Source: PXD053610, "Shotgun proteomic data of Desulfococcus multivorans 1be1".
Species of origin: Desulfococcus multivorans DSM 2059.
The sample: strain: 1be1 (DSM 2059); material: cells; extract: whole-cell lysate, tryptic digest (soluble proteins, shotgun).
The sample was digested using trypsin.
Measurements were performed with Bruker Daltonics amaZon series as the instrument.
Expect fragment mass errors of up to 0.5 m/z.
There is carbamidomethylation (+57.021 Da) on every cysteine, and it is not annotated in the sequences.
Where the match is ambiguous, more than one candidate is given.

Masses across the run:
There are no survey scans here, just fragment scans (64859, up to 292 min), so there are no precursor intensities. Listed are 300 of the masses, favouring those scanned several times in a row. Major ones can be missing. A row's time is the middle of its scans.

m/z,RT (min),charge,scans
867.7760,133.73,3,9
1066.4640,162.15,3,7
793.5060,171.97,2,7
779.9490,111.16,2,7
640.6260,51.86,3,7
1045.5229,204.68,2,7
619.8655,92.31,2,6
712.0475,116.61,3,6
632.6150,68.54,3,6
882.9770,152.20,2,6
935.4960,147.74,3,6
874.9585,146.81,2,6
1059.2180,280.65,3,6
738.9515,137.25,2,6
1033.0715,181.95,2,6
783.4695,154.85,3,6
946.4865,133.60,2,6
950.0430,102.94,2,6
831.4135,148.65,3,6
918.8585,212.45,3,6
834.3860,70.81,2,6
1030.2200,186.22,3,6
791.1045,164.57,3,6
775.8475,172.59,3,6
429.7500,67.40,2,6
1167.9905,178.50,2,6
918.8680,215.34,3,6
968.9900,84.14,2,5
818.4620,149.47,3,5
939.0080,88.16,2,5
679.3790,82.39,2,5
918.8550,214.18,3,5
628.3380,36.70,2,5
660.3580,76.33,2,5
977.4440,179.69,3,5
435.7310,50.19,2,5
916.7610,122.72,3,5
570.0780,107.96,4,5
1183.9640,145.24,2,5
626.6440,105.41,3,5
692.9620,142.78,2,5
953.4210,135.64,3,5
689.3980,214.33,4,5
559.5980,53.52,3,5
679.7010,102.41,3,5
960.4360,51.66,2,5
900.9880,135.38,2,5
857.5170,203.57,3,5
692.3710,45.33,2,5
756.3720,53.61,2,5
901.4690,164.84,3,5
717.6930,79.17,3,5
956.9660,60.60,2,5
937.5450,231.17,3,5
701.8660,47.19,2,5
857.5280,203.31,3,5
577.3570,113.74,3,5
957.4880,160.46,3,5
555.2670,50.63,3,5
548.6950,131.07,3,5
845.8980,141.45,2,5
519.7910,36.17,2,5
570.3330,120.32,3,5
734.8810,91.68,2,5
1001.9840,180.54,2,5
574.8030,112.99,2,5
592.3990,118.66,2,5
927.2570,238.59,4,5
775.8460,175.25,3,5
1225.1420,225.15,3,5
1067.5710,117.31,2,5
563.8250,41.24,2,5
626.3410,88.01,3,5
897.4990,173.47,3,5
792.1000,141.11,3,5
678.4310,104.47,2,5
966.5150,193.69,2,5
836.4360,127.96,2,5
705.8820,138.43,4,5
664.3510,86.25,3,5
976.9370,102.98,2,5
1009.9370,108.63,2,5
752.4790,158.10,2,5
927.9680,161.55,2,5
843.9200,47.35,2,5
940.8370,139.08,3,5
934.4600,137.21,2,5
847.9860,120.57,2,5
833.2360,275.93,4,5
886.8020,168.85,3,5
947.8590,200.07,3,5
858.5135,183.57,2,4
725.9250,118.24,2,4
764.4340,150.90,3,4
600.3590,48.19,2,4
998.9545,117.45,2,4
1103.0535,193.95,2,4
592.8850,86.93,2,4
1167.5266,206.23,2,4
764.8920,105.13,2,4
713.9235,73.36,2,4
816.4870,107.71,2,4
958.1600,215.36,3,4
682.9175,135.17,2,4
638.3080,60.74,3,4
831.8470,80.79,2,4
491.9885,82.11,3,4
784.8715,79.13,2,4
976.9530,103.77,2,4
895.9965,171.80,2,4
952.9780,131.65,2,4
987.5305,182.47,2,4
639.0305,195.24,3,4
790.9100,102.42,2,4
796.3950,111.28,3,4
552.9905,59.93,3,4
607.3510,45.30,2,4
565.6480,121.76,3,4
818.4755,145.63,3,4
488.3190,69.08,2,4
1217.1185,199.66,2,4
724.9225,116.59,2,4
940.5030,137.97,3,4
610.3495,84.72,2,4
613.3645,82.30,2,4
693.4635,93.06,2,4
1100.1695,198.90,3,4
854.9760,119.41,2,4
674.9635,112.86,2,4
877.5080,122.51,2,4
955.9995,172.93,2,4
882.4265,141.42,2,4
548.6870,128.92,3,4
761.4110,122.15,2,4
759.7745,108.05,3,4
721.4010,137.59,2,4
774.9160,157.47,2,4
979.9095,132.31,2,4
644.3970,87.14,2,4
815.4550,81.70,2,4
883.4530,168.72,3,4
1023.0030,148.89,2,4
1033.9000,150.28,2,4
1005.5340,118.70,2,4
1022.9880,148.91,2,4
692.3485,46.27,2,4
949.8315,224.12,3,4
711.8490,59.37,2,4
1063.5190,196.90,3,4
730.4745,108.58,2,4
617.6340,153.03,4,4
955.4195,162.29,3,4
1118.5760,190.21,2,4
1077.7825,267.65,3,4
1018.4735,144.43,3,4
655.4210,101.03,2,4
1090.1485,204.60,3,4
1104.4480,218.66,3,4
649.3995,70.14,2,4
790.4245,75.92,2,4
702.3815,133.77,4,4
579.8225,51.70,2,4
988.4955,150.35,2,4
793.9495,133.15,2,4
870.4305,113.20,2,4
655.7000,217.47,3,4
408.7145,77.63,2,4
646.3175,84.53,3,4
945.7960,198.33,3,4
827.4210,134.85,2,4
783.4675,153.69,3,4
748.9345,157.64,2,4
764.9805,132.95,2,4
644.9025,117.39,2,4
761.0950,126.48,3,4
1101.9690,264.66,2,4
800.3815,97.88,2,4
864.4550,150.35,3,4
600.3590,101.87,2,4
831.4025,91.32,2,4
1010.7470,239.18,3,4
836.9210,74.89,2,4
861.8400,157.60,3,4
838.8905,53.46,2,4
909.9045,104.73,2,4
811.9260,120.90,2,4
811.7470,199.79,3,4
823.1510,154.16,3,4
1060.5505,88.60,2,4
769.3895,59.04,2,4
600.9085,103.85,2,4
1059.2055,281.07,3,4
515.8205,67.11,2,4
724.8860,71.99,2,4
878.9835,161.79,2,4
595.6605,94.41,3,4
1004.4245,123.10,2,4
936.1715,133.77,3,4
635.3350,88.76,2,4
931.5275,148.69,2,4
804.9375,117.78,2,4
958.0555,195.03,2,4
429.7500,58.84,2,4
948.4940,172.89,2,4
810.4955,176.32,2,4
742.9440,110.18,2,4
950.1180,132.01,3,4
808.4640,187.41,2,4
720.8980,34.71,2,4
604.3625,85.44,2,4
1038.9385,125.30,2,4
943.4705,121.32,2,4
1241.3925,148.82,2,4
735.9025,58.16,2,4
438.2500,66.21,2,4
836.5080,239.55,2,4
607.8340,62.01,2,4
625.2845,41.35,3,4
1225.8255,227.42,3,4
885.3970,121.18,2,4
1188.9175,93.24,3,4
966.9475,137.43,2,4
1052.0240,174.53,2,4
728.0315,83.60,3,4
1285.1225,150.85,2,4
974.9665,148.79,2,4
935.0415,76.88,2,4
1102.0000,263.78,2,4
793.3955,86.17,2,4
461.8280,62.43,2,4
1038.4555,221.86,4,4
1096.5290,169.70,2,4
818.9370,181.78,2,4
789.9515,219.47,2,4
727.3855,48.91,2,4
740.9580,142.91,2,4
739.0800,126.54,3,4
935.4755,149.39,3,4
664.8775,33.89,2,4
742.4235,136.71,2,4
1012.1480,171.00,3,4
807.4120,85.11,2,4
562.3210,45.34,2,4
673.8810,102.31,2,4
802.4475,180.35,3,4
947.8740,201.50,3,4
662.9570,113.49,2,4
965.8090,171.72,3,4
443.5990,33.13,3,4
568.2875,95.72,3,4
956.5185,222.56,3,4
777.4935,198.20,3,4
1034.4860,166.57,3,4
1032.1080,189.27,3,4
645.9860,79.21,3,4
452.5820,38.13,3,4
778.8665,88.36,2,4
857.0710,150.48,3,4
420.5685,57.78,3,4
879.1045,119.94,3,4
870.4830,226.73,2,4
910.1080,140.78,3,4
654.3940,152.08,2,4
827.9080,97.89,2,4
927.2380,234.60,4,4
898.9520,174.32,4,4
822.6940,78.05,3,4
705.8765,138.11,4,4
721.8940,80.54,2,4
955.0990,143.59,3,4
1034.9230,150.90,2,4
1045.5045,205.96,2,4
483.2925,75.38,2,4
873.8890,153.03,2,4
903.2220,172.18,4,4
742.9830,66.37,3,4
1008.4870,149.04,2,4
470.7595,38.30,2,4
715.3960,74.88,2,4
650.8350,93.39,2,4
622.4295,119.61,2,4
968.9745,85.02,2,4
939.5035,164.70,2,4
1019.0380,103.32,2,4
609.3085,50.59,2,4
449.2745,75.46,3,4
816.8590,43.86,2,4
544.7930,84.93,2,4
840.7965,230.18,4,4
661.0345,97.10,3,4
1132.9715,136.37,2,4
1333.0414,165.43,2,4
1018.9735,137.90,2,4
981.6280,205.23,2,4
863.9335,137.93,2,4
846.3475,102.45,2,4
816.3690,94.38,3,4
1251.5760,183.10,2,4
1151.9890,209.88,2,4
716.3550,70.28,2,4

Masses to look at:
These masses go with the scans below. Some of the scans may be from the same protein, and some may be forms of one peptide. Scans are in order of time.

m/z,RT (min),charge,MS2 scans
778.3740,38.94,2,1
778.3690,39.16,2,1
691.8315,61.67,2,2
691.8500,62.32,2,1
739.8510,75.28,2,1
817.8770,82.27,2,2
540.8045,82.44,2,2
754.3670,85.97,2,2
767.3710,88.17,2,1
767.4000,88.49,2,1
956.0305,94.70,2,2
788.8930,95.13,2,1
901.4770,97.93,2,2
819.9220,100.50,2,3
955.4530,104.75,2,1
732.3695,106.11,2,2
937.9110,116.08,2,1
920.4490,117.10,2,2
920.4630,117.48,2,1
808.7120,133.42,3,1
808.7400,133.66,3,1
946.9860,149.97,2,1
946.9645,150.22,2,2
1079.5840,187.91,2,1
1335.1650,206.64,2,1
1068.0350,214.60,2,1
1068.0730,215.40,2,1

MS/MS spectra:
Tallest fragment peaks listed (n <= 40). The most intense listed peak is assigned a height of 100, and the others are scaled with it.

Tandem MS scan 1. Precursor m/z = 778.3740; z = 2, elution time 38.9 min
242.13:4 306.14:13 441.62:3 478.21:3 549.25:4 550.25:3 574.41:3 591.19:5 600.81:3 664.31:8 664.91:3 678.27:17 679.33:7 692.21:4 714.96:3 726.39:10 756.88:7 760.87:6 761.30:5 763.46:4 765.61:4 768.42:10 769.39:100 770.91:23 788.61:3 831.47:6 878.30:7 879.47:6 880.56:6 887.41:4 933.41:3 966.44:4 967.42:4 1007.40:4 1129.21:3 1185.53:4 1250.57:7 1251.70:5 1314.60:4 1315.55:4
Fragment ions: 306.14 = y2, 549.25 = y4, 678.27 = y5, 1185.53 = y10, 1314.60 = y11, 242.13 = b2, 591.19 = b5, 692.21 = b6, 763.46 = b7, 878.30 = b8, 1007.40 = b9, 1250.57 = b11, 574.41 = b5-NH3, 664.31 = a6, 769.39 = precursor-H2O 2+, 679.33 = y5 isotope, 1251.70 = b11 isotope
First choice: LKEGYTADENEMR
Probability correct: 0.99
From: AMP-dependent synthetase and ligase (dsmv_0403, S7V2W1)

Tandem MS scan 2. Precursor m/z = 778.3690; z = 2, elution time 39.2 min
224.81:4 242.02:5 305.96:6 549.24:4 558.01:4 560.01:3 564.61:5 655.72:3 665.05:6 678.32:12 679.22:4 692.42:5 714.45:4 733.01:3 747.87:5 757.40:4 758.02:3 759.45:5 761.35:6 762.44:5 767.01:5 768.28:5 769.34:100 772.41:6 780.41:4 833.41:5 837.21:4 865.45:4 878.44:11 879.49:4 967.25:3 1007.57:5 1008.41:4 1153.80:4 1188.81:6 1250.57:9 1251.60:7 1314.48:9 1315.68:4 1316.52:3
Same precursor as scan 1 and at about the same time. The peaks in common include scan 1's b6, b8, b9, b11, y4, y5 and y11.
Fragment ions: 549.24 = y4, 678.32 = y5, 1314.48 = y11, 692.42 = b6, 878.44 = b8, 1007.57 = b9, 1250.57 = b11, 769.34 = precursor-H2O 2+, 679.22 = y5 isotope, 879.49 = b8 isotope, 1251.60 = b11 isotope
First choice: LKEGYTADENEMR
Probability correct: 0.99
From: AMP-dependent synthetase and ligase (dsmv_0403, S7V2W1)

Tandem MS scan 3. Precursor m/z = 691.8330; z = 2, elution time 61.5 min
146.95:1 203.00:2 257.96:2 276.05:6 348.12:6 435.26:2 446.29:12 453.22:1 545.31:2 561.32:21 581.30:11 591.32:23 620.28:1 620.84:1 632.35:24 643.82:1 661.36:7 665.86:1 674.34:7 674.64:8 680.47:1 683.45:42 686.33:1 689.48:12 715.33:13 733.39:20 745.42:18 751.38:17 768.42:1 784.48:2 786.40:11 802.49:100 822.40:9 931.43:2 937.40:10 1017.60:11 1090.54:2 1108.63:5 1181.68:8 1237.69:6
Fragment ions: 276.05 = y2, 446.29 = y4, 561.32 = y5, 632.35 = y6, 745.42 = y7, 802.49 = y8, 1017.60 = y10, 453.22 = b4, 581.30 = b5, 751.38 = b7, 822.40 = b8, 937.40 = b9, 784.48 = y8-H2O, 348.12 = b3-H2O, 435.26 = b4-H2O, 620.28 = b6-H2O, 733.39 = b7-H2O, 1090.54 = b11-NH3
First choice: TTYSQGLADGIEK
Probability correct: 0.99
From: Extracellular ligand-binding receptor (dsmv_1752, S7TZ59)

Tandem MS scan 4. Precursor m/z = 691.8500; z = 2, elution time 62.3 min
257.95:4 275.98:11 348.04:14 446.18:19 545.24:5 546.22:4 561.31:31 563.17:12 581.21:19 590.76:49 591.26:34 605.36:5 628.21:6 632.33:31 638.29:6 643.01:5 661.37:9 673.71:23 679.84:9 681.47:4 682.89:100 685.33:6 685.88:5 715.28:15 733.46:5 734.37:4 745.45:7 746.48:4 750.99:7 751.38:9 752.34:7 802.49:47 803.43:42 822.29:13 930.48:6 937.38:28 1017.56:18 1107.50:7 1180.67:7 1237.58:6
The same precursor as scan 3. Recurring here: scan 3's b9, y2, y4, y5, y6, y7, y8 and y10.
Fragment ions: 275.98 = y2, 446.18 = y4, 561.31 = y5, 632.33 = y6, 745.45 = y7, 802.49 = y8, 930.48 = y9, 1017.56 = y10, 1180.67 = y11, 590.76 = y11 2+, 581.21 = b5, 638.29 = b6, 751.38 = b7, 822.29 = b8, 937.38 = b9, 1107.50 = b11, 348.04 = b3-H2O, 563.17 = b5-H2O, 733.46 = b7-H2O, 682.89 = precursor-H2O 2+, 746.48 = y7 isotope
First choice: TTYSQGLADGIEK
Probability correct: 0.99
From: Extracellular ligand-binding receptor (dsmv_1752, S7TZ59)

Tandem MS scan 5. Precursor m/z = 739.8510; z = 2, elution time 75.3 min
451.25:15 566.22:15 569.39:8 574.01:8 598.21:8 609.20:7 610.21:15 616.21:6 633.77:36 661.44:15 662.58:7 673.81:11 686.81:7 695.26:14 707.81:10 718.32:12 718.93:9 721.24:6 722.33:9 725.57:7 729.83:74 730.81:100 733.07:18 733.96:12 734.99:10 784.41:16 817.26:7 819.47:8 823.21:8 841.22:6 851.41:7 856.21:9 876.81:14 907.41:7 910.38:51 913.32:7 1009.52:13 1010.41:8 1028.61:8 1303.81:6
Fragment ions: 451.25 = y3, 566.22 = y4, 695.26 = y5, 823.21 = y6, 910.38 = y7, 1009.52 = y8, 598.21 = y10 2+, 633.77 = y11 2+, 569.39 = b6, 784.41 = b8, 913.32 = b9, 1028.61 = b10, 730.81 = precursor-H2O 2+
First choice: VLAGEVSQEDFER
Probability correct: 0.99
From: Malic protein NAD-binding protein (dsmv_2629, S7TQ09)

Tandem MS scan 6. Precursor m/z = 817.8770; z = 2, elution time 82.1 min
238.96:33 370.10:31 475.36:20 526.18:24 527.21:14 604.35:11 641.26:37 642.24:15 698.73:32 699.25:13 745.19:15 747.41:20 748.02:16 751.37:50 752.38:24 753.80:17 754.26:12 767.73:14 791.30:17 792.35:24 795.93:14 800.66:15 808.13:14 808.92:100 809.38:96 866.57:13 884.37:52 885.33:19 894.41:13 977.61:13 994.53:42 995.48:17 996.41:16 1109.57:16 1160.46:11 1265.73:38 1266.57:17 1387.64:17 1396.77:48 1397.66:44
Fragment ions: 475.36 = y4, 604.35 = y5, 751.37 = y6, 866.57 = y7, 994.53 = y8, 1109.57 = y9, 1265.73 = y11, 1396.77 = y12, 698.73 = y12 2+, 767.73 = y13 2+, 238.96 = b2, 370.10 = b3, 526.18 = b5, 641.26 = b6, 884.37 = b8, 1160.46 = b10, 1387.64 = b12, 745.19 = b13 2+, 977.61 = y8-NH3, 808.92 = precursor-H2O 2+, 642.24 = b6 isotope, 885.33 = b8 isotope, 995.48 = y8 isotope, 1266.57 = y11 isotope, 1397.66 = y12 isotope
First choice: THMGVDQDFENLTK
Probability correct: 0.99
From: Carbon monoxide dehydrogenase (dsmv_0197, S7TNN8)

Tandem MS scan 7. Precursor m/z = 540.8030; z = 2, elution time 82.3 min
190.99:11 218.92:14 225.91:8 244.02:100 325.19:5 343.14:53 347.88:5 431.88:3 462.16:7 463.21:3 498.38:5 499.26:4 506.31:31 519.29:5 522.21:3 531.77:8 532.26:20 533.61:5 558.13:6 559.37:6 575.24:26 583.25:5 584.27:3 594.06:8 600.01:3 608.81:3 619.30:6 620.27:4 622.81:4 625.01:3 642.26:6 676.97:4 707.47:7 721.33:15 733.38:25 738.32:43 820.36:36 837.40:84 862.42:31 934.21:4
Fragment ions: 244.02 = y2, 343.14 = y3, 506.31 = y4, 619.30 = y5, 733.38 = y6, 862.42 = y7, 431.88 = y7 2+, 218.92 = b2, 462.16 = b4, 575.24 = b5, 738.32 = b6, 837.40 = b7, 325.19 = y3-H2O, 558.13 = b5-NH3, 721.33 = b6-NH3, 820.36 = b7-NH3, 190.99 = a2, 531.77 = precursor-H2O 2+
First choice: AFENIYVPK
Probability correct: 0.99
From: Extracellular ligand-binding receptor (dsmv_1752, S7TZ59)

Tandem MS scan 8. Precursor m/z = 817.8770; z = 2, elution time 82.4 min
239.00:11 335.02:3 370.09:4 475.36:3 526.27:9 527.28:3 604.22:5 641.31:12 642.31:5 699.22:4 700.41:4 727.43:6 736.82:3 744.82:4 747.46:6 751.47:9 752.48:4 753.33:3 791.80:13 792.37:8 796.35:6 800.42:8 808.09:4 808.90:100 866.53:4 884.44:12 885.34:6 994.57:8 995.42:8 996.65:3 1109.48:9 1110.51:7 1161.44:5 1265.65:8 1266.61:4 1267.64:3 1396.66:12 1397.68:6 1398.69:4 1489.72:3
Same precursor as scan 6 and at about the same time. The peaks in common include that scan's b8, y4, y5, y6, y8, y9, y11 and y12.
Fragment ions: 475.36 = y4, 604.22 = y5, 751.47 = y6, 994.57 = y8, 1109.48 = y9, 1265.65 = y11, 1396.66 = y12, 239.00 = b2, 370.09 = b3, 526.27 = b5, 641.31 = b6, 884.44 = b8, 808.90 = precursor-H2O 2+, 527.28 = b5 isotope, 642.31 = b6 isotope, 752.48 = y6 isotope, 885.34 = b8 isotope, 1110.51 = y9 isotope, 1266.61 = y11 isotope, 1397.68 = y12 isotope
First choice: THMGVDQDFENLTK
Probability correct: 0.99
From: Carbon monoxide dehydrogenase (dsmv_0197, S7TNN8)

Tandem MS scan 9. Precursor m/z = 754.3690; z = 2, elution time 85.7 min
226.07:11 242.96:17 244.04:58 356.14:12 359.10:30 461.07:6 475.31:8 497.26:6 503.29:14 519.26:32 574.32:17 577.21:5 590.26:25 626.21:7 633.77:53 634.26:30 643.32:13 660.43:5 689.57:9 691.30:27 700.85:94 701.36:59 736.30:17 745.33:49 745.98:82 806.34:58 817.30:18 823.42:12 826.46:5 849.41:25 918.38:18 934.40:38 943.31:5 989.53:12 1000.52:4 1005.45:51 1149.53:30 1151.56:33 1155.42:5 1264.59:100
Fragment ions: 244.04 = y2, 359.10 = y3, 519.26 = y4, 590.26 = y5, 691.30 = y6, 806.34 = y7, 934.40 = y8, 1005.45 = y9, 577.21 = y10 2+, 633.77 = y11 2+, 242.96 = b2, 356.14 = b3, 503.29 = b4, 574.32 = b5, 817.30 = b7, 918.38 = b8, 989.53 = b9, 1149.53 = b10, 1264.59 = b11, 475.31 = a4, 226.07 = y2-H2O or b2-NH3, 745.33 = precursor-H2O 2+
First choice: IELFAQDTACDPK
Probability correct: 0.99
From: Extracellular ligand-binding receptor (dsmv_1752, S7TZ59)

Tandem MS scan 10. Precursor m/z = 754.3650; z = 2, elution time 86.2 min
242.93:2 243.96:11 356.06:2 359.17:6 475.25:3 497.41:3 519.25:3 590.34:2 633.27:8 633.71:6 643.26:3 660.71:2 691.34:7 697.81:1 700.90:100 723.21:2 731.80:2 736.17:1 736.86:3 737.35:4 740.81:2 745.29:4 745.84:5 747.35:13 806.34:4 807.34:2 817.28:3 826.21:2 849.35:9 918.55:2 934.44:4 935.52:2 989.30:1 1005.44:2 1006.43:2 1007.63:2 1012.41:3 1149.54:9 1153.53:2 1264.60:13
Same precursor as scan 9 and at about the same time. The peaks in common include scan 9's b11, y3, y4, y5, y6, y7, y8 and y11 2+.
Fragment ions: 359.17 = y3, 519.25 = y4, 590.34 = y5, 691.34 = y6, 806.34 = y7, 934.44 = y8, 633.27 = y11 2+, 817.28 = b7, 918.55 = b8, 1149.54 = b10, 1264.60 = b11, 475.25 = a4, 745.29 = precursor-H2O 2+, 807.34 = y7 isotope, 935.52 = y8 isotope
First choice: IELFAQDTACDPK
Probability correct: 0.99
From: Extracellular ligand-binding receptor (dsmv_1752, S7TZ59)

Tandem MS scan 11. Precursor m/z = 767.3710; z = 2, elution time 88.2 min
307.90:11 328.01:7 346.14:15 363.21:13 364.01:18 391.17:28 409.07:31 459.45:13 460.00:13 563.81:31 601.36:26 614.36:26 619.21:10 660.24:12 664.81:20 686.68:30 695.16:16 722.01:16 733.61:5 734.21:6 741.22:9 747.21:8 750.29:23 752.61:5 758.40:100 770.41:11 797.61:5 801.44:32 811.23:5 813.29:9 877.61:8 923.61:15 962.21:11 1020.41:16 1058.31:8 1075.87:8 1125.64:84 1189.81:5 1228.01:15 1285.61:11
Fragment ions: 346.14 = y3, 459.45 = y4, 801.44 = y7, 1125.64 = y10, 307.90 = b3, 409.07 = b4, 619.21 = b6, 733.61 = b7, 962.21 = b9, 328.01 = y3-H2O, 391.17 = b4-H2O, 601.36 = b6-H2O, 1058.31 = b10-NH3, 1285.61 = b12-NH3, 758.40 = precursor-H2O 2+
First choice: GSYTPLNDNIINGR
Probability correct: 0.99
From: Carbon monoxide dehydrogenase (dsmv_0197, S7TNN8)

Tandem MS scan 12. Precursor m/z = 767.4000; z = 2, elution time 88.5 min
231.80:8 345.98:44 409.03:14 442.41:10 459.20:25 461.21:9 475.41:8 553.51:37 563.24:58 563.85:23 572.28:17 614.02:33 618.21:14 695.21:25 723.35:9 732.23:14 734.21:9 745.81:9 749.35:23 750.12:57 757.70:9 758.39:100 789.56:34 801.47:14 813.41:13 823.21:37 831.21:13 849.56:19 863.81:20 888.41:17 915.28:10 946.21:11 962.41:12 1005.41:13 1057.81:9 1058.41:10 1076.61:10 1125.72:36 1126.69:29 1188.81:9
Same precursor as scan 11 and at about the same time. Shared peaks include that scan's b4, b9, y3, y4, y7 and y10.
Fragment ions: 345.98 = y3, 459.20 = y4, 572.28 = y5, 801.47 = y7, 915.28 = y8, 1125.72 = y10, 563.24 = y10 2+, 614.02 = y11 2+, 695.21 = y12 2+, 409.03 = b4, 962.41 = b9, 831.21 = b8-NH3, 1058.41 = b10-NH3, 758.39 = precursor-H2O 2+, 1126.69 = y10 isotope
First choice: GSYTPLNDNIINGR
Probability correct: 0.99
From: Carbon monoxide dehydrogenase (dsmv_0197, S7TNN8)

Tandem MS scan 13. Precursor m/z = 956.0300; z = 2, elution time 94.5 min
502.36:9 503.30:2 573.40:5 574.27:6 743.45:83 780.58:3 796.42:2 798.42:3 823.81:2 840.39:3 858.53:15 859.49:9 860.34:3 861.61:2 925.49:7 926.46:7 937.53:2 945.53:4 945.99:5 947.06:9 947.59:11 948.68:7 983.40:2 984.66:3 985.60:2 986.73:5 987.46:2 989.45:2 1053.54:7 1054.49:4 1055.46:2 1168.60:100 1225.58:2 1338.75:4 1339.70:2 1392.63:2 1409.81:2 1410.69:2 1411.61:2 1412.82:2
Fragment ions: 925.49 = y8, 1053.54 = y9, 574.27 = b5, 858.53 = b8, 840.39 = b8-H2O, 947.06 = precursor-H2O 2+, 859.49 = b8 isotope, 1054.49 = y9 isotope
First choice: LESDENAVKLVTIHKSK
Probability correct: 0.60
From: DNA 3'-5' helicase (dsmv_0180, S7TQ64), if the peptide is right

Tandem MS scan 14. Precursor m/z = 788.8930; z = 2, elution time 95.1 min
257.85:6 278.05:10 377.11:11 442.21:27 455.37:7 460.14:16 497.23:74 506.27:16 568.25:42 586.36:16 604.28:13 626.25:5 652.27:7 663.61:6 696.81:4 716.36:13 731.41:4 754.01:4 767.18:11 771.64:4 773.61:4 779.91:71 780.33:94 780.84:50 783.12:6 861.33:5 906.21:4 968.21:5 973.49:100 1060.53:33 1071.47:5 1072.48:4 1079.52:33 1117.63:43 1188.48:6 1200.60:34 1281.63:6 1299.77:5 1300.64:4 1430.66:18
Fragment ions: 278.05 = y2, 377.11 = y3, 506.27 = y4, 716.36 = y6, 973.49 = y8, 1060.53 = y9, 1117.63 = y10, 1188.48 = y11, 460.14 = b5, 604.28 = b7, 861.33 = b9, 1071.47 = b11, 1200.60 = b12, 1299.77 = b13, 1430.66 = b14, 442.21 = b5-H2O, 586.36 = b7-H2O, 1281.63 = b13-H2O, 779.91 = precursor-H2O 2+, 1300.64 = b13 isotope
First choice: TGVMAGSPCPIEVMK
Probability correct: 0.99
From: AMP-dependent synthetase and ligase (dsmv_0403, S7V2W1)

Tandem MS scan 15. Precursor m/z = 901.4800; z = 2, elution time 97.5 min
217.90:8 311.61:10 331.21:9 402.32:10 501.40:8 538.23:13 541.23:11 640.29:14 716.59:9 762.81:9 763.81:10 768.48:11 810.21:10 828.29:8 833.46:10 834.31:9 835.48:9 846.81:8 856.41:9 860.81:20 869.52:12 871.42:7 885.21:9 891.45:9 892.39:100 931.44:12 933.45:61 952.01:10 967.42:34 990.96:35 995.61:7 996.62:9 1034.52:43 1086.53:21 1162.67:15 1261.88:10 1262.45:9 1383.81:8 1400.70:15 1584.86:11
Fragment ions: 331.21 = y3, 402.32 = y4, 501.40 = y5, 716.59 = y7, 933.45 = y9, 1034.52 = y10, 1162.67 = y11, 1261.88 = y12, 541.23 = b5, 640.29 = b6, 768.48 = b7, 869.52 = b8, 1086.53 = b10, 1400.70 = b13, 1584.86 = b15, 835.48 = y16-H2O 2+, 1383.81 = b13-NH3, 892.39 = precursor-H2O 2+
First choice: NDVLVVQTGCSQVALAK
Probability correct: 0.99
From: Carbon monoxide dehydrogenase (dsmv_0197, S7TNN8)

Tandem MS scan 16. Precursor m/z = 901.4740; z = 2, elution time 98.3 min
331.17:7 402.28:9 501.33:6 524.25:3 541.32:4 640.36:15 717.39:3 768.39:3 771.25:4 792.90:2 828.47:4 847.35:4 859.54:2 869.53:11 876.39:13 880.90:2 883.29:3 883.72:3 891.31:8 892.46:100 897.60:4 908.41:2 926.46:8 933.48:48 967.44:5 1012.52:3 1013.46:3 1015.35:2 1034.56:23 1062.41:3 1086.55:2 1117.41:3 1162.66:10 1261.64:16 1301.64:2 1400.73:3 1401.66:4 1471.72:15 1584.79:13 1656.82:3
Same precursor as scan 15. Shared peaks include that scan's b15, y3, y4, y5, y9, y10, y11 and y12.
Fragment ions: 331.17 = y3, 402.28 = y4, 501.33 = y5, 876.39 = y8, 933.48 = y9, 1034.56 = y10, 1162.66 = y11, 1261.64 = y12, 541.32 = b5, 640.36 = b6, 768.39 = b7, 869.53 = b8, 926.46 = b9, 1086.55 = b10, 1301.64 = b12, 1400.73 = b13, 1471.72 = b14, 1584.79 = b15, 859.54 = y8-NH3, 524.25 = b5-NH3, 908.41 = b9-H2O, 892.46 = precursor-H2O 2+, 1401.66 = b13 isotope
First choice: NDVLVVQTGCSQVALAK
Probability correct: 0.99
From: Carbon monoxide dehydrogenase (dsmv_0197, S7TNN8)

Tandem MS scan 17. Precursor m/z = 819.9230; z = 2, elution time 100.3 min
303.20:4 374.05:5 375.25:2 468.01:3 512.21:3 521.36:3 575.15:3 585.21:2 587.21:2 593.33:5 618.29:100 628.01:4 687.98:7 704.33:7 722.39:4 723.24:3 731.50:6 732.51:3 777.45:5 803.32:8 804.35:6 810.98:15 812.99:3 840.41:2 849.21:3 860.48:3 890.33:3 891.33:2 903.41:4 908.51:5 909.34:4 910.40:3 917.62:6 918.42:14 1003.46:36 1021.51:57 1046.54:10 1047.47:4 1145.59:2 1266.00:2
Fragment ions: 303.20 = y2, 521.36 = y4, 618.29 = y5, 731.50 = y6, 860.48 = y7, 917.62 = y8, 1046.54 = y9, 1145.59 = y10, 687.98 = y12 2+, 593.33 = b5, 722.39 = b6, 908.51 = b8, 1021.51 = b9, 704.33 = b6-H2O, 890.33 = b8-H2O, 1003.46 = b9-H2O, 810.98 = precursor-H2O 2+, 732.51 = y6 isotope, 1047.47 = y9 isotope
First choice: TYTQVEGEIPFAQR
Probability correct: 0.99
From: Carbon monoxide dehydrogenase (dsmv_0197, S7TNN8)

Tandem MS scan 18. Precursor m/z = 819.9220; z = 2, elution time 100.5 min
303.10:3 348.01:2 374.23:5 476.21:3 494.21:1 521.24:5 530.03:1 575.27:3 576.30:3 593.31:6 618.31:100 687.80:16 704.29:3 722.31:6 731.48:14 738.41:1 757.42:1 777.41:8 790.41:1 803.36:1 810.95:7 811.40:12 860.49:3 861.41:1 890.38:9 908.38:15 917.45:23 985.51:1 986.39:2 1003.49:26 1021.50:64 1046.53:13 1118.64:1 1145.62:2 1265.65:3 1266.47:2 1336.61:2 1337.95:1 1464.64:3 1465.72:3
The same precursor as scan 17 and at about the same time. Shared peaks include that scan's y2, y4, y5, y6, y7, y8, y9 and y12 2+.
Fragment ions: 303.10 = y2, 374.23 = y3, 521.24 = y4, 618.31 = y5, 731.48 = y6, 860.49 = y7, 917.45 = y8, 1046.53 = y9, 687.80 = y12 2+, 494.21 = b4, 593.31 = b5, 722.31 = b6, 908.38 = b8, 1021.50 = b9, 1265.65 = b11, 1336.61 = b12, 1464.64 = b13, 476.21 = b4-H2O, 575.27 = b5-H2O, 704.29 = b6-H2O, 890.38 = b8-H2O, 1003.49 = b9-H2O, 810.95 = precursor-H2O 2+, 861.41 = y7 isotope, 1266.47 = b11 isotope, 1465.72 = b13 isotope
First choice: TYTQVEGEIPFAQR
Probability correct: 0.99
From: Carbon monoxide dehydrogenase (dsmv_0197, S7TNN8)

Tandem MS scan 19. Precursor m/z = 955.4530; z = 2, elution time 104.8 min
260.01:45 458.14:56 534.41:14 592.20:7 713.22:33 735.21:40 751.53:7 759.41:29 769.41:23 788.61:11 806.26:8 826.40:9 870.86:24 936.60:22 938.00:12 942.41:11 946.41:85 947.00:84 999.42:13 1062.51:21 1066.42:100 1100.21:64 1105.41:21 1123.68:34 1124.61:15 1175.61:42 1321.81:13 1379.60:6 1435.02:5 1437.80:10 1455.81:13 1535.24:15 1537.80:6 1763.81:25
Fragment ions: 260.01 = y2, 735.21 = y7, 806.26 = y8, 1066.42 = y10, 1123.68 = y11, 870.86 = y17 2+, 1175.61 = b12, 1763.81 = b18, 1105.41 = y11-H2O, 458.14 = b5-H2O, 769.41 = b8-H2O, 826.40 = b9-H2O, 759.41 = a8, 946.41 = precursor-H2O 2+, 1124.61 = y11 isotope
First choice: IGSMSPLTGPYASDGTDIK
Probability correct: 0.99
From: Extracellular ligand-binding receptor (dsmv_1752, S7TZ59)

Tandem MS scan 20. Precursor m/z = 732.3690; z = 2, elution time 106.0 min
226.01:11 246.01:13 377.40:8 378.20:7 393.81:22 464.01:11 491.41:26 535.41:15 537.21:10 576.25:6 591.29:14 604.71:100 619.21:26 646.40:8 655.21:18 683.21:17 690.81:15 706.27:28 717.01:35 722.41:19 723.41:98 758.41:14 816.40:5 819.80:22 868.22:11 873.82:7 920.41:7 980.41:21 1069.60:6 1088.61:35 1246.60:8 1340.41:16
Fragment ions: 246.01 = y2, 377.40 = y3, 591.29 = y5, 706.27 = y6, 920.41 = y8, 604.71 = y11 2+, 683.21 = y13 2+, 758.41 = b8, 1069.60 = b11-H2O, 723.41 = precursor-H2O 2+
First choice: VGVCGATIDTIMAR
Probability correct: 0.99
From: Carbon monoxide dehydrogenase (dsmv_0197, S7TNN8)

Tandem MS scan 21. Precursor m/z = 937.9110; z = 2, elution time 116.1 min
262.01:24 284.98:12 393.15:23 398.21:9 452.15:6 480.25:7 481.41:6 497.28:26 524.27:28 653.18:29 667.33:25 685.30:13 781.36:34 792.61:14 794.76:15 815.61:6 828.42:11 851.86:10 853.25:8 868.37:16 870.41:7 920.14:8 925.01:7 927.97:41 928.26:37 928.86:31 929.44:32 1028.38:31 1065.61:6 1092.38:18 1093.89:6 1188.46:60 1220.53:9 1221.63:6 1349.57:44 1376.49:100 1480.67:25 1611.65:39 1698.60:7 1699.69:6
Fragment ions: 262.01 = y2, 393.15 = y3, 524.27 = y4, 653.18 = y5, 781.36 = y7, 868.37 = y8, 1028.38 = y9, 1188.46 = y10, 1376.49 = y12, 794.76 = y14 2+, 851.86 = y15 2+, 284.98 = b3, 398.21 = b4, 497.28 = b5, 685.30 = b7, 1092.38 = b10, 1220.53 = b12, 1349.57 = b13, 1480.67 = b14, 1611.65 = b15, 1698.60 = b16, 480.25 = b5-NH3, 667.33 = b7-H2O, 828.42 = b8-NH3, 927.97 = precursor-H2O 2+, 1221.63 = b12 isotope, 1699.69 = b16 isotope
First choice: GINLVGMCCSGAEMMSR via the M+2 peak
Probability correct: 0.99
From: Carbon monoxide dehydrogenase (dsmv_0197, S7TNN8)

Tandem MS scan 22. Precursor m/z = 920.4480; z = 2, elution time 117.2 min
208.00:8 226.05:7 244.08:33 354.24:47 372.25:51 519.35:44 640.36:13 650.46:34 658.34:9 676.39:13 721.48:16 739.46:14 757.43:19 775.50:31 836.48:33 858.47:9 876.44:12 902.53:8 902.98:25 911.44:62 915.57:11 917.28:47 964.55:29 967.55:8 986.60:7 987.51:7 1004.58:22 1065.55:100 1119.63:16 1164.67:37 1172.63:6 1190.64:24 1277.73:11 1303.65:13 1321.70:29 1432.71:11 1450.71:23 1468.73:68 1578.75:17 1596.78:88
Fragment ions: 244.08 = y2, 372.25 = y3, 519.35 = y4, 650.46 = y5, 721.48 = y6, 836.48 = y7, 964.55 = y8, 1065.55 = y9, 1164.67 = y10, 1277.73 = y11, 676.39 = b7, 775.50 = b8, 876.44 = b9, 1004.58 = b10, 1119.63 = b11, 1190.64 = b12, 1321.70 = b13, 1468.73 = b14, 1596.78 = b15, 354.24 = y3-H2O, 658.34 = b7-H2O, 757.43 = b8-H2O, 858.47 = b9-H2O, 986.60 = b10-H2O, 987.51 = b10-NH3, 1172.63 = b12-H2O, 1303.65 = b13-H2O, 1450.71 = b14-H2O, 1578.75 = b15-H2O, 911.44 = precursor-H2O 2+
First choice: MGVSSTLVTQDAMFQPK
Probability correct: 0.99
From: Extracellular ligand-binding receptor (dsmv_1752, S7TZ59)

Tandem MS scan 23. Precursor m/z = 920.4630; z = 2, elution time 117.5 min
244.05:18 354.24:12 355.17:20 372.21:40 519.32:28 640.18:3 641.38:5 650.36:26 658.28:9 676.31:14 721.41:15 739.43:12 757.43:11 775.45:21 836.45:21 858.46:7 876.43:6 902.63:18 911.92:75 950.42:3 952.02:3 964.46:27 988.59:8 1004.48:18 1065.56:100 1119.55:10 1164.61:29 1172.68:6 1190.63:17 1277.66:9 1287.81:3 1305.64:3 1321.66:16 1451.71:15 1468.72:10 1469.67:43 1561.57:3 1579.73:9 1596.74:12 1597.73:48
Same precursor as scan 22 and at about the same time. Shared peaks include scan 22's y4, y5, y6, y7, y8, y9, y10 and y11.
Fragment ions: 244.05 = y2, 372.21 = y3, 519.32 = y4, 650.36 = y5, 721.41 = y6, 836.45 = y7, 964.46 = y8, 1065.56 = y9, 1164.61 = y10, 1277.66 = y11, 676.31 = b7, 775.45 = b8, 876.43 = b9, 1004.48 = b10, 1119.55 = b11, 1190.63 = b12, 1321.66 = b13, 1468.72 = b14, 1596.74 = b15, 354.24 = y3-H2O, 355.17 = y3-NH3, 658.28 = b7-H2O, 757.43 = b8-H2O, 858.46 = b9-H2O, 1172.68 = b12-H2O, 1451.71 = b14-NH3, 1579.73 = b15-NH3
First choice: MGVSSTLVTQDAMFQPK
Probability correct: 0.99
From: Extracellular ligand-binding receptor (dsmv_1752, S7TZ59)

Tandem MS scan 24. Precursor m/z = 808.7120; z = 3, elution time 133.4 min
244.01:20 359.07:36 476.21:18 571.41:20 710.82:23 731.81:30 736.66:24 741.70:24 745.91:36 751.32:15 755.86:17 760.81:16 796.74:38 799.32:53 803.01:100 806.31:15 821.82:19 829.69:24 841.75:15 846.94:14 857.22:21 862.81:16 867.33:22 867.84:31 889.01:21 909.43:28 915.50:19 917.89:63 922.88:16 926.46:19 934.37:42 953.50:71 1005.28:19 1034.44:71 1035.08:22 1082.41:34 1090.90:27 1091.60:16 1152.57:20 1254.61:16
Against scan 9, this peptide measures about 916.39 Da heavier. The peaks in common include scan 9's y3, y7, y8 and y9.
Fragment ions: 359.07 = y3, 806.31 = y7, 934.37 = y8, 1005.28 = y9, 1152.57 = y10, 1034.44 = y18 2+, 710.82 = b13 2+, 745.91 = b14 2+, 867.84 = b16 2+, 917.89 = b17 2+, 953.50 = b18 2+, 571.41 = b11-H2O 2+, 1254.61 = b12-H2O, 244.01 = b3 or y2, 909.43 = b17-NH3 2+ or b17-H2O 2+, 1090.90 = y19 2+ or b20 2+, 803.01 = precursor-H2O 3+
First choice: EGGIPGYDKIELFAQDTACDPK
Probability correct: 0.99
From: Extracellular ligand-binding receptor (dsmv_1752, S7TZ59)

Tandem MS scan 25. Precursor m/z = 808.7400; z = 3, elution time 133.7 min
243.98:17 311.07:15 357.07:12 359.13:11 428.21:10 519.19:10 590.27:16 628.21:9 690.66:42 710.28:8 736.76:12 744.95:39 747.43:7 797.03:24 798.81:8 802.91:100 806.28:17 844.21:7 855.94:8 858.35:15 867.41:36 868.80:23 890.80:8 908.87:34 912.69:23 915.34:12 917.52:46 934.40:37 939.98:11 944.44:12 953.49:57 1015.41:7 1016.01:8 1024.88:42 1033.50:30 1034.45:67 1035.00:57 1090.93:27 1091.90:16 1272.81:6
Same precursor as scan 24 and at about the same time. Shared peaks include that scan's b16 2+, b18 2+, y3, y7, y8 and y18 2+.
Fragment ions: 359.13 = y3, 519.19 = y4, 590.27 = y5, 806.28 = y7, 934.40 = y8, 1034.45 = y18 2+, 357.07 = b4, 917.52 = b9, 1272.81 = b12, 710.28 = b13 2+, 867.41 = b16 2+, 953.49 = b18 2+, 1033.50 = b19 2+, 736.76 = b14-H2O 2+, 858.35 = b16-H2O 2+, 908.87 = b17-H2O 2+, 944.44 = b18-H2O 2+, 243.98 = b3 or y2, 628.21 = b12-H2O 2+ or b12-NH3 2+, 1090.93 = b20 2+ or y19 2+, 802.91 = precursor-H2O 3+
First choice: EGGIPGYDKIELFAQDTACDPK
Probability correct: 0.99
From: Extracellular ligand-binding receptor (dsmv_1752, S7TZ59)

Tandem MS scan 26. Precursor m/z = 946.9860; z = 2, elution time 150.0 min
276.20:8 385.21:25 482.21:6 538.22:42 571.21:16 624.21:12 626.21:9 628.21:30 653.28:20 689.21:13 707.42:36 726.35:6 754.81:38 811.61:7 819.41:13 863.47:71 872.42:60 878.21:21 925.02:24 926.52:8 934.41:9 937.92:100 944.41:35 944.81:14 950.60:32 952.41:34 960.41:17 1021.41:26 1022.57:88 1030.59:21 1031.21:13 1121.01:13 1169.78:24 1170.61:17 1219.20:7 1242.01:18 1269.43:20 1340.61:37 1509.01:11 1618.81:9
Fragment ions: 276.20 = y2, 538.22 = y4, 653.28 = y5, 863.47 = y7, 950.60 = y8, 1021.41 = y9, 1269.43 = y11, 1340.61 = y12, 754.81 = y14 2+, 819.41 = y15 2+, 385.21 = b4, 482.21 = b5, 624.21 = b7, 872.42 = b9, 1030.59 = b11, 707.42 = b8-H2O, 937.92 = precursor-H2O 2+
First choice: AIAEPAATFASPLDMMTR
Probability correct: 0.99
From: Ferritin (dsmv_2614, S7TPZ5)

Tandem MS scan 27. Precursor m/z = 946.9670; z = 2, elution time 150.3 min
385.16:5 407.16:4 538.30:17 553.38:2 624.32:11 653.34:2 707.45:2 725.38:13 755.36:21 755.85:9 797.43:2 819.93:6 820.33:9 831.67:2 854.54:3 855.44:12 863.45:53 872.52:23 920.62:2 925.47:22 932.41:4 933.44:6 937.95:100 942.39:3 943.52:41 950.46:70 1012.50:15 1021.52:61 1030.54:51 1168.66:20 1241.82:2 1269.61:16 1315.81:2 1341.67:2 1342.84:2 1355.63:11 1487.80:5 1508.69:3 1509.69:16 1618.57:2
The same precursor as scan 26 and at about the same time. Shared peaks include scan 26's b9, b11, y4, y5, y7, y8, y9 and y11.
Fragment ions: 407.16 = y3, 538.30 = y4, 653.34 = y5, 863.45 = y7, 950.46 = y8, 1021.52 = y9, 1168.66 = y10, 1269.61 = y11, 1508.69 = y14, 755.36 = y14 2+, 385.16 = b4, 553.38 = b6, 624.32 = b7, 725.38 = b8, 872.52 = b9, 943.52 = b10, 1030.54 = b11, 1355.63 = b14, 932.41 = y8-H2O, 933.44 = y8-NH3, 707.45 = b8-H2O, 854.54 = b9-H2O, 925.47 = b10-H2O, 1012.50 = b11-H2O, 937.95 = precursor-H2O 2+
First choice: AIAEPAATFASPLDMMTR
Probability correct: 0.99
From: Ferritin (dsmv_2614, S7TPZ5)

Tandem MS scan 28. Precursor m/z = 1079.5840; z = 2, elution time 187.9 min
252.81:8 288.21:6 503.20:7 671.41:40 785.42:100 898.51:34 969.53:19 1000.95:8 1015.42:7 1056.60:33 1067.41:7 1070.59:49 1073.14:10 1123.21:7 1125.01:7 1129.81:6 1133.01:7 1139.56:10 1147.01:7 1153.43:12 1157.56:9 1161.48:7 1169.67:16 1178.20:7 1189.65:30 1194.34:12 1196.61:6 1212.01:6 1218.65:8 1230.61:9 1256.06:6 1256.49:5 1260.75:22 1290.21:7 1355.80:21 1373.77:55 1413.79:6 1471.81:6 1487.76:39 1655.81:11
Fragment ions: 288.21 = y2, 503.20 = y4, 671.41 = y6, 785.42 = y7, 898.51 = y8, 969.53 = y9, 1056.60 = y10, 1169.67 = y11, 1413.79 = y13, 1000.95 = y19 2+, 1189.65 = b12, 1260.75 = b13, 1373.77 = b14, 1487.76 = b15, 1655.81 = b17, 1355.80 = b14-H2O, 1070.59 = precursor-H2O 2+
First choice: ASGGVLFLDEISALNPASQIR
Probability correct: 0.99
From: Sigma54 specific transcriptional regulator, Fis family (dsmv_2716, S7TPR5)

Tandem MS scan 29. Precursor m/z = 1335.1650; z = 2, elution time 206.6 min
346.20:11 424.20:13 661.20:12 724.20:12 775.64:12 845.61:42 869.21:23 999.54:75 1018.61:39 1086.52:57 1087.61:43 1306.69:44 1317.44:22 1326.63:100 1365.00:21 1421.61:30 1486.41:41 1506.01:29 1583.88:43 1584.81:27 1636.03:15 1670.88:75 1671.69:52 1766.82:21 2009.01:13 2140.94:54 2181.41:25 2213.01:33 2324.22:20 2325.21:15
Fragment ions: 346.20 = y3, 661.20 = y6, 845.61 = y8, 999.54 = y10, 1086.52 = y11, 1306.69 = y13, 2140.94 = y20, 1583.88 = b14, 1670.88 = b15, 2009.01 = b19, 2324.22 = b22, 724.20 = b7-NH3, 1018.61 = b9-NH3, 1326.63 = precursor-H2O 2+, 1087.61 = y11 isotope, 1584.81 = b14 isotope, 1671.69 = b15 isotope, 2325.21 = b22 isotope
First choice: DINADIVYMSLQGYSPGALMAIQAK
Probability correct: 0.90
From: Extracellular ligand-binding receptor (dsmv_1752, S7TZ59)

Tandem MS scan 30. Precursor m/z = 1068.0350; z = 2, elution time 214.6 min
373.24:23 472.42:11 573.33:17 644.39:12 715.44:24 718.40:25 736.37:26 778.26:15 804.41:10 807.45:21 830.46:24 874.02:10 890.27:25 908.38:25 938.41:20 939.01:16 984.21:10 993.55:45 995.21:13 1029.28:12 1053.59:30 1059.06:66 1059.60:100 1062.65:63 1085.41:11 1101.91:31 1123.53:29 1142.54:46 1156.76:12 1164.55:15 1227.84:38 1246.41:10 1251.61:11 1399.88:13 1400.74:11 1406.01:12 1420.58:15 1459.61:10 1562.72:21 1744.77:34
Fragment ions: 373.24 = y3, 472.42 = y4, 644.39 = y6, 715.44 = y7, 830.46 = y8, 993.55 = y9, 1227.84 = y11, 1399.88 = y13, 736.37 = b7, 807.45 = b8, 908.38 = b9, 1142.54 = b11, 1420.58 = b13, 718.40 = b7-H2O, 1744.77 = b17-H2O, 573.33 = y5 or b6, 1562.72 = b15 or y14, 1059.06 = precursor-H2O 2+, 1400.74 = y13 isotope
First choice: YGPIAAYATYAYDAATVLLK
Probability correct: 0.99
From: Extracellular ligand-binding receptor (dsmv_1752, S7TZ59)

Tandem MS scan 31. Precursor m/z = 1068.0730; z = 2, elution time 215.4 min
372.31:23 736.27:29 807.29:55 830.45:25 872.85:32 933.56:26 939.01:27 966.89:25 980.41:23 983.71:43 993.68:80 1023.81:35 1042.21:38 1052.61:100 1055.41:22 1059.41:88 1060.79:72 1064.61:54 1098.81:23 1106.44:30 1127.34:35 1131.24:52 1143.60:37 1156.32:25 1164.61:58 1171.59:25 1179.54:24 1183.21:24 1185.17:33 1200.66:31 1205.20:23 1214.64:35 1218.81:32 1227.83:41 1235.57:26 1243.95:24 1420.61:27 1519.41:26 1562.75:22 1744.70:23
Same precursor as scan 30. Recurring here: that scan's b7, b8, b13, y8, y9 and y11.
Fragment ions: 830.45 = y8, 993.68 = y9, 1064.61 = y10, 1227.83 = y11, 736.27 = b7, 807.29 = b8, 1420.61 = b13, 1744.70 = b17-H2O, 1562.75 = b15 or y14, 1059.41 = precursor-H2O 2+
First choice: YGPIAAYATYAYDAATVLLK
Probability correct: 0.90
From: Extracellular ligand-binding receptor (dsmv_1752, S7TZ59)

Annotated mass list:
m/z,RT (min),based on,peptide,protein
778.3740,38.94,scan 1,LKEGYTADENEMR,AMP-dependent synthetase and ligase (S7V2W1)
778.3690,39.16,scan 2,LKEGYTADENEMR,AMP-dependent synthetase and ligase (S7V2W1)
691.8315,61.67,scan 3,TTYSQGLADGIEK,Extracellular ligand-binding receptor (S7TZ59)
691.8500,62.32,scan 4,TTYSQGLADGIEK,Extracellular ligand-binding receptor (S7TZ59)
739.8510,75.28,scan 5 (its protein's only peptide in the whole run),VLAGEVSQEDFER,Malic protein NAD-binding protein (S7TQ09) (rests on one peptide)
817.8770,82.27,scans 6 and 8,THMGVDQDFENLTK,Carbon monoxide dehydrogenase (S7TNN8)
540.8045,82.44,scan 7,AFENIYVPK,Extracellular ligand-binding receptor (S7TZ59)
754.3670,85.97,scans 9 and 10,IELFAQDTACDPK,Extracellular ligand-binding receptor (S7TZ59)
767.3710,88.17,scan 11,GSYTPLNDNIINGR,Carbon monoxide dehydrogenase (S7TNN8)
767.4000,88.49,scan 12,GSYTPLNDNIINGR,Carbon monoxide dehydrogenase (S7TNN8)
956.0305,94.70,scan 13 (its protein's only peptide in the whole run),LESDENAVKLVTIHKSK (uncertain),"DNA 3'-5' helicase (S7TQ64), if the peptide is right (rests on one peptide)"
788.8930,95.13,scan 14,TGVMAGSPCPIEVMK,AMP-dependent synthetase and ligase (S7V2W1)
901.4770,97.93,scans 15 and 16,NDVLVVQTGCSQVALAK,Carbon monoxide dehydrogenase (S7TNN8)
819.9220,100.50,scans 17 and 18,TYTQVEGEIPFAQR,Carbon monoxide dehydrogenase (S7TNN8)
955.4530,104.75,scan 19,IGSMSPLTGPYASDGTDIK,Extracellular ligand-binding receptor (S7TZ59)
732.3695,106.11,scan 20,VGVCGATIDTIMAR,Carbon monoxide dehydrogenase (S7TNN8)
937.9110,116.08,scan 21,GINLVGMCCSGAEMMSR via the M+2 peak,Carbon monoxide dehydrogenase (S7TNN8)
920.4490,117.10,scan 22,MGVSSTLVTQDAMFQPK,Extracellular ligand-binding receptor (S7TZ59)
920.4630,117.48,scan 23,MGVSSTLVTQDAMFQPK,Extracellular ligand-binding receptor (S7TZ59)
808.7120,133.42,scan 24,EGGIPGYDKIELFAQDTACDPK,Extracellular ligand-binding receptor (S7TZ59)
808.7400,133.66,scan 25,EGGIPGYDKIELFAQDTACDPK,Extracellular ligand-binding receptor (S7TZ59)
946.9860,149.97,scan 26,AIAEPAATFASPLDMMTR,Ferritin (S7TPZ5)
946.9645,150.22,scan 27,AIAEPAATFASPLDMMTR,Ferritin (S7TPZ5)
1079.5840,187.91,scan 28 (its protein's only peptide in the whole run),ASGGVLFLDEISALNPASQIR,"Sigma54 specific transcriptional regulator, Fis family (S7TPR5) (rests on one peptide)"
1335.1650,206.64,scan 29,DINADIVYMSLQGYSPGALMAIQAK,Extracellular ligand-binding receptor (S7TZ59)
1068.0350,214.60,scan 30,YGPIAAYATYAYDAATVLLK,Extracellular ligand-binding receptor (S7TZ59)
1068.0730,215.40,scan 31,YGPIAAYATYAYDAATVLLK,Extracellular ligand-binding receptor (S7TZ59)

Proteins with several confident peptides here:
- Scans 1, 2 and 14: 2 peptides of AMP-dependent synthetase and ligase (dsmv_0403, S7V2W1). These scans cover residues 314-328 and 493-505 of its 559 residues.
- Scans 3, 4, 7, 9, 10, 19, 22, 23, 24, 25, 29, 30 and 31: 8 peptides of Extracellular ligand-binding receptor (dsmv_1752, S7TZ59). These scans cover residues 30-48, 61-82, 174-186, 217-241, 243-259 and 287-315 of its 378 residues.
- Scans 6, 8, 11, 12, 15, 16, 17, 18, 20 and 21: 6 peptides of Carbon monoxide dehydrogenase (dsmv_0197, S7TNN8). These scans cover residues 78-91, 164-177, 207-220, 300-316, 434-447 and 478-494 of its 658 residues.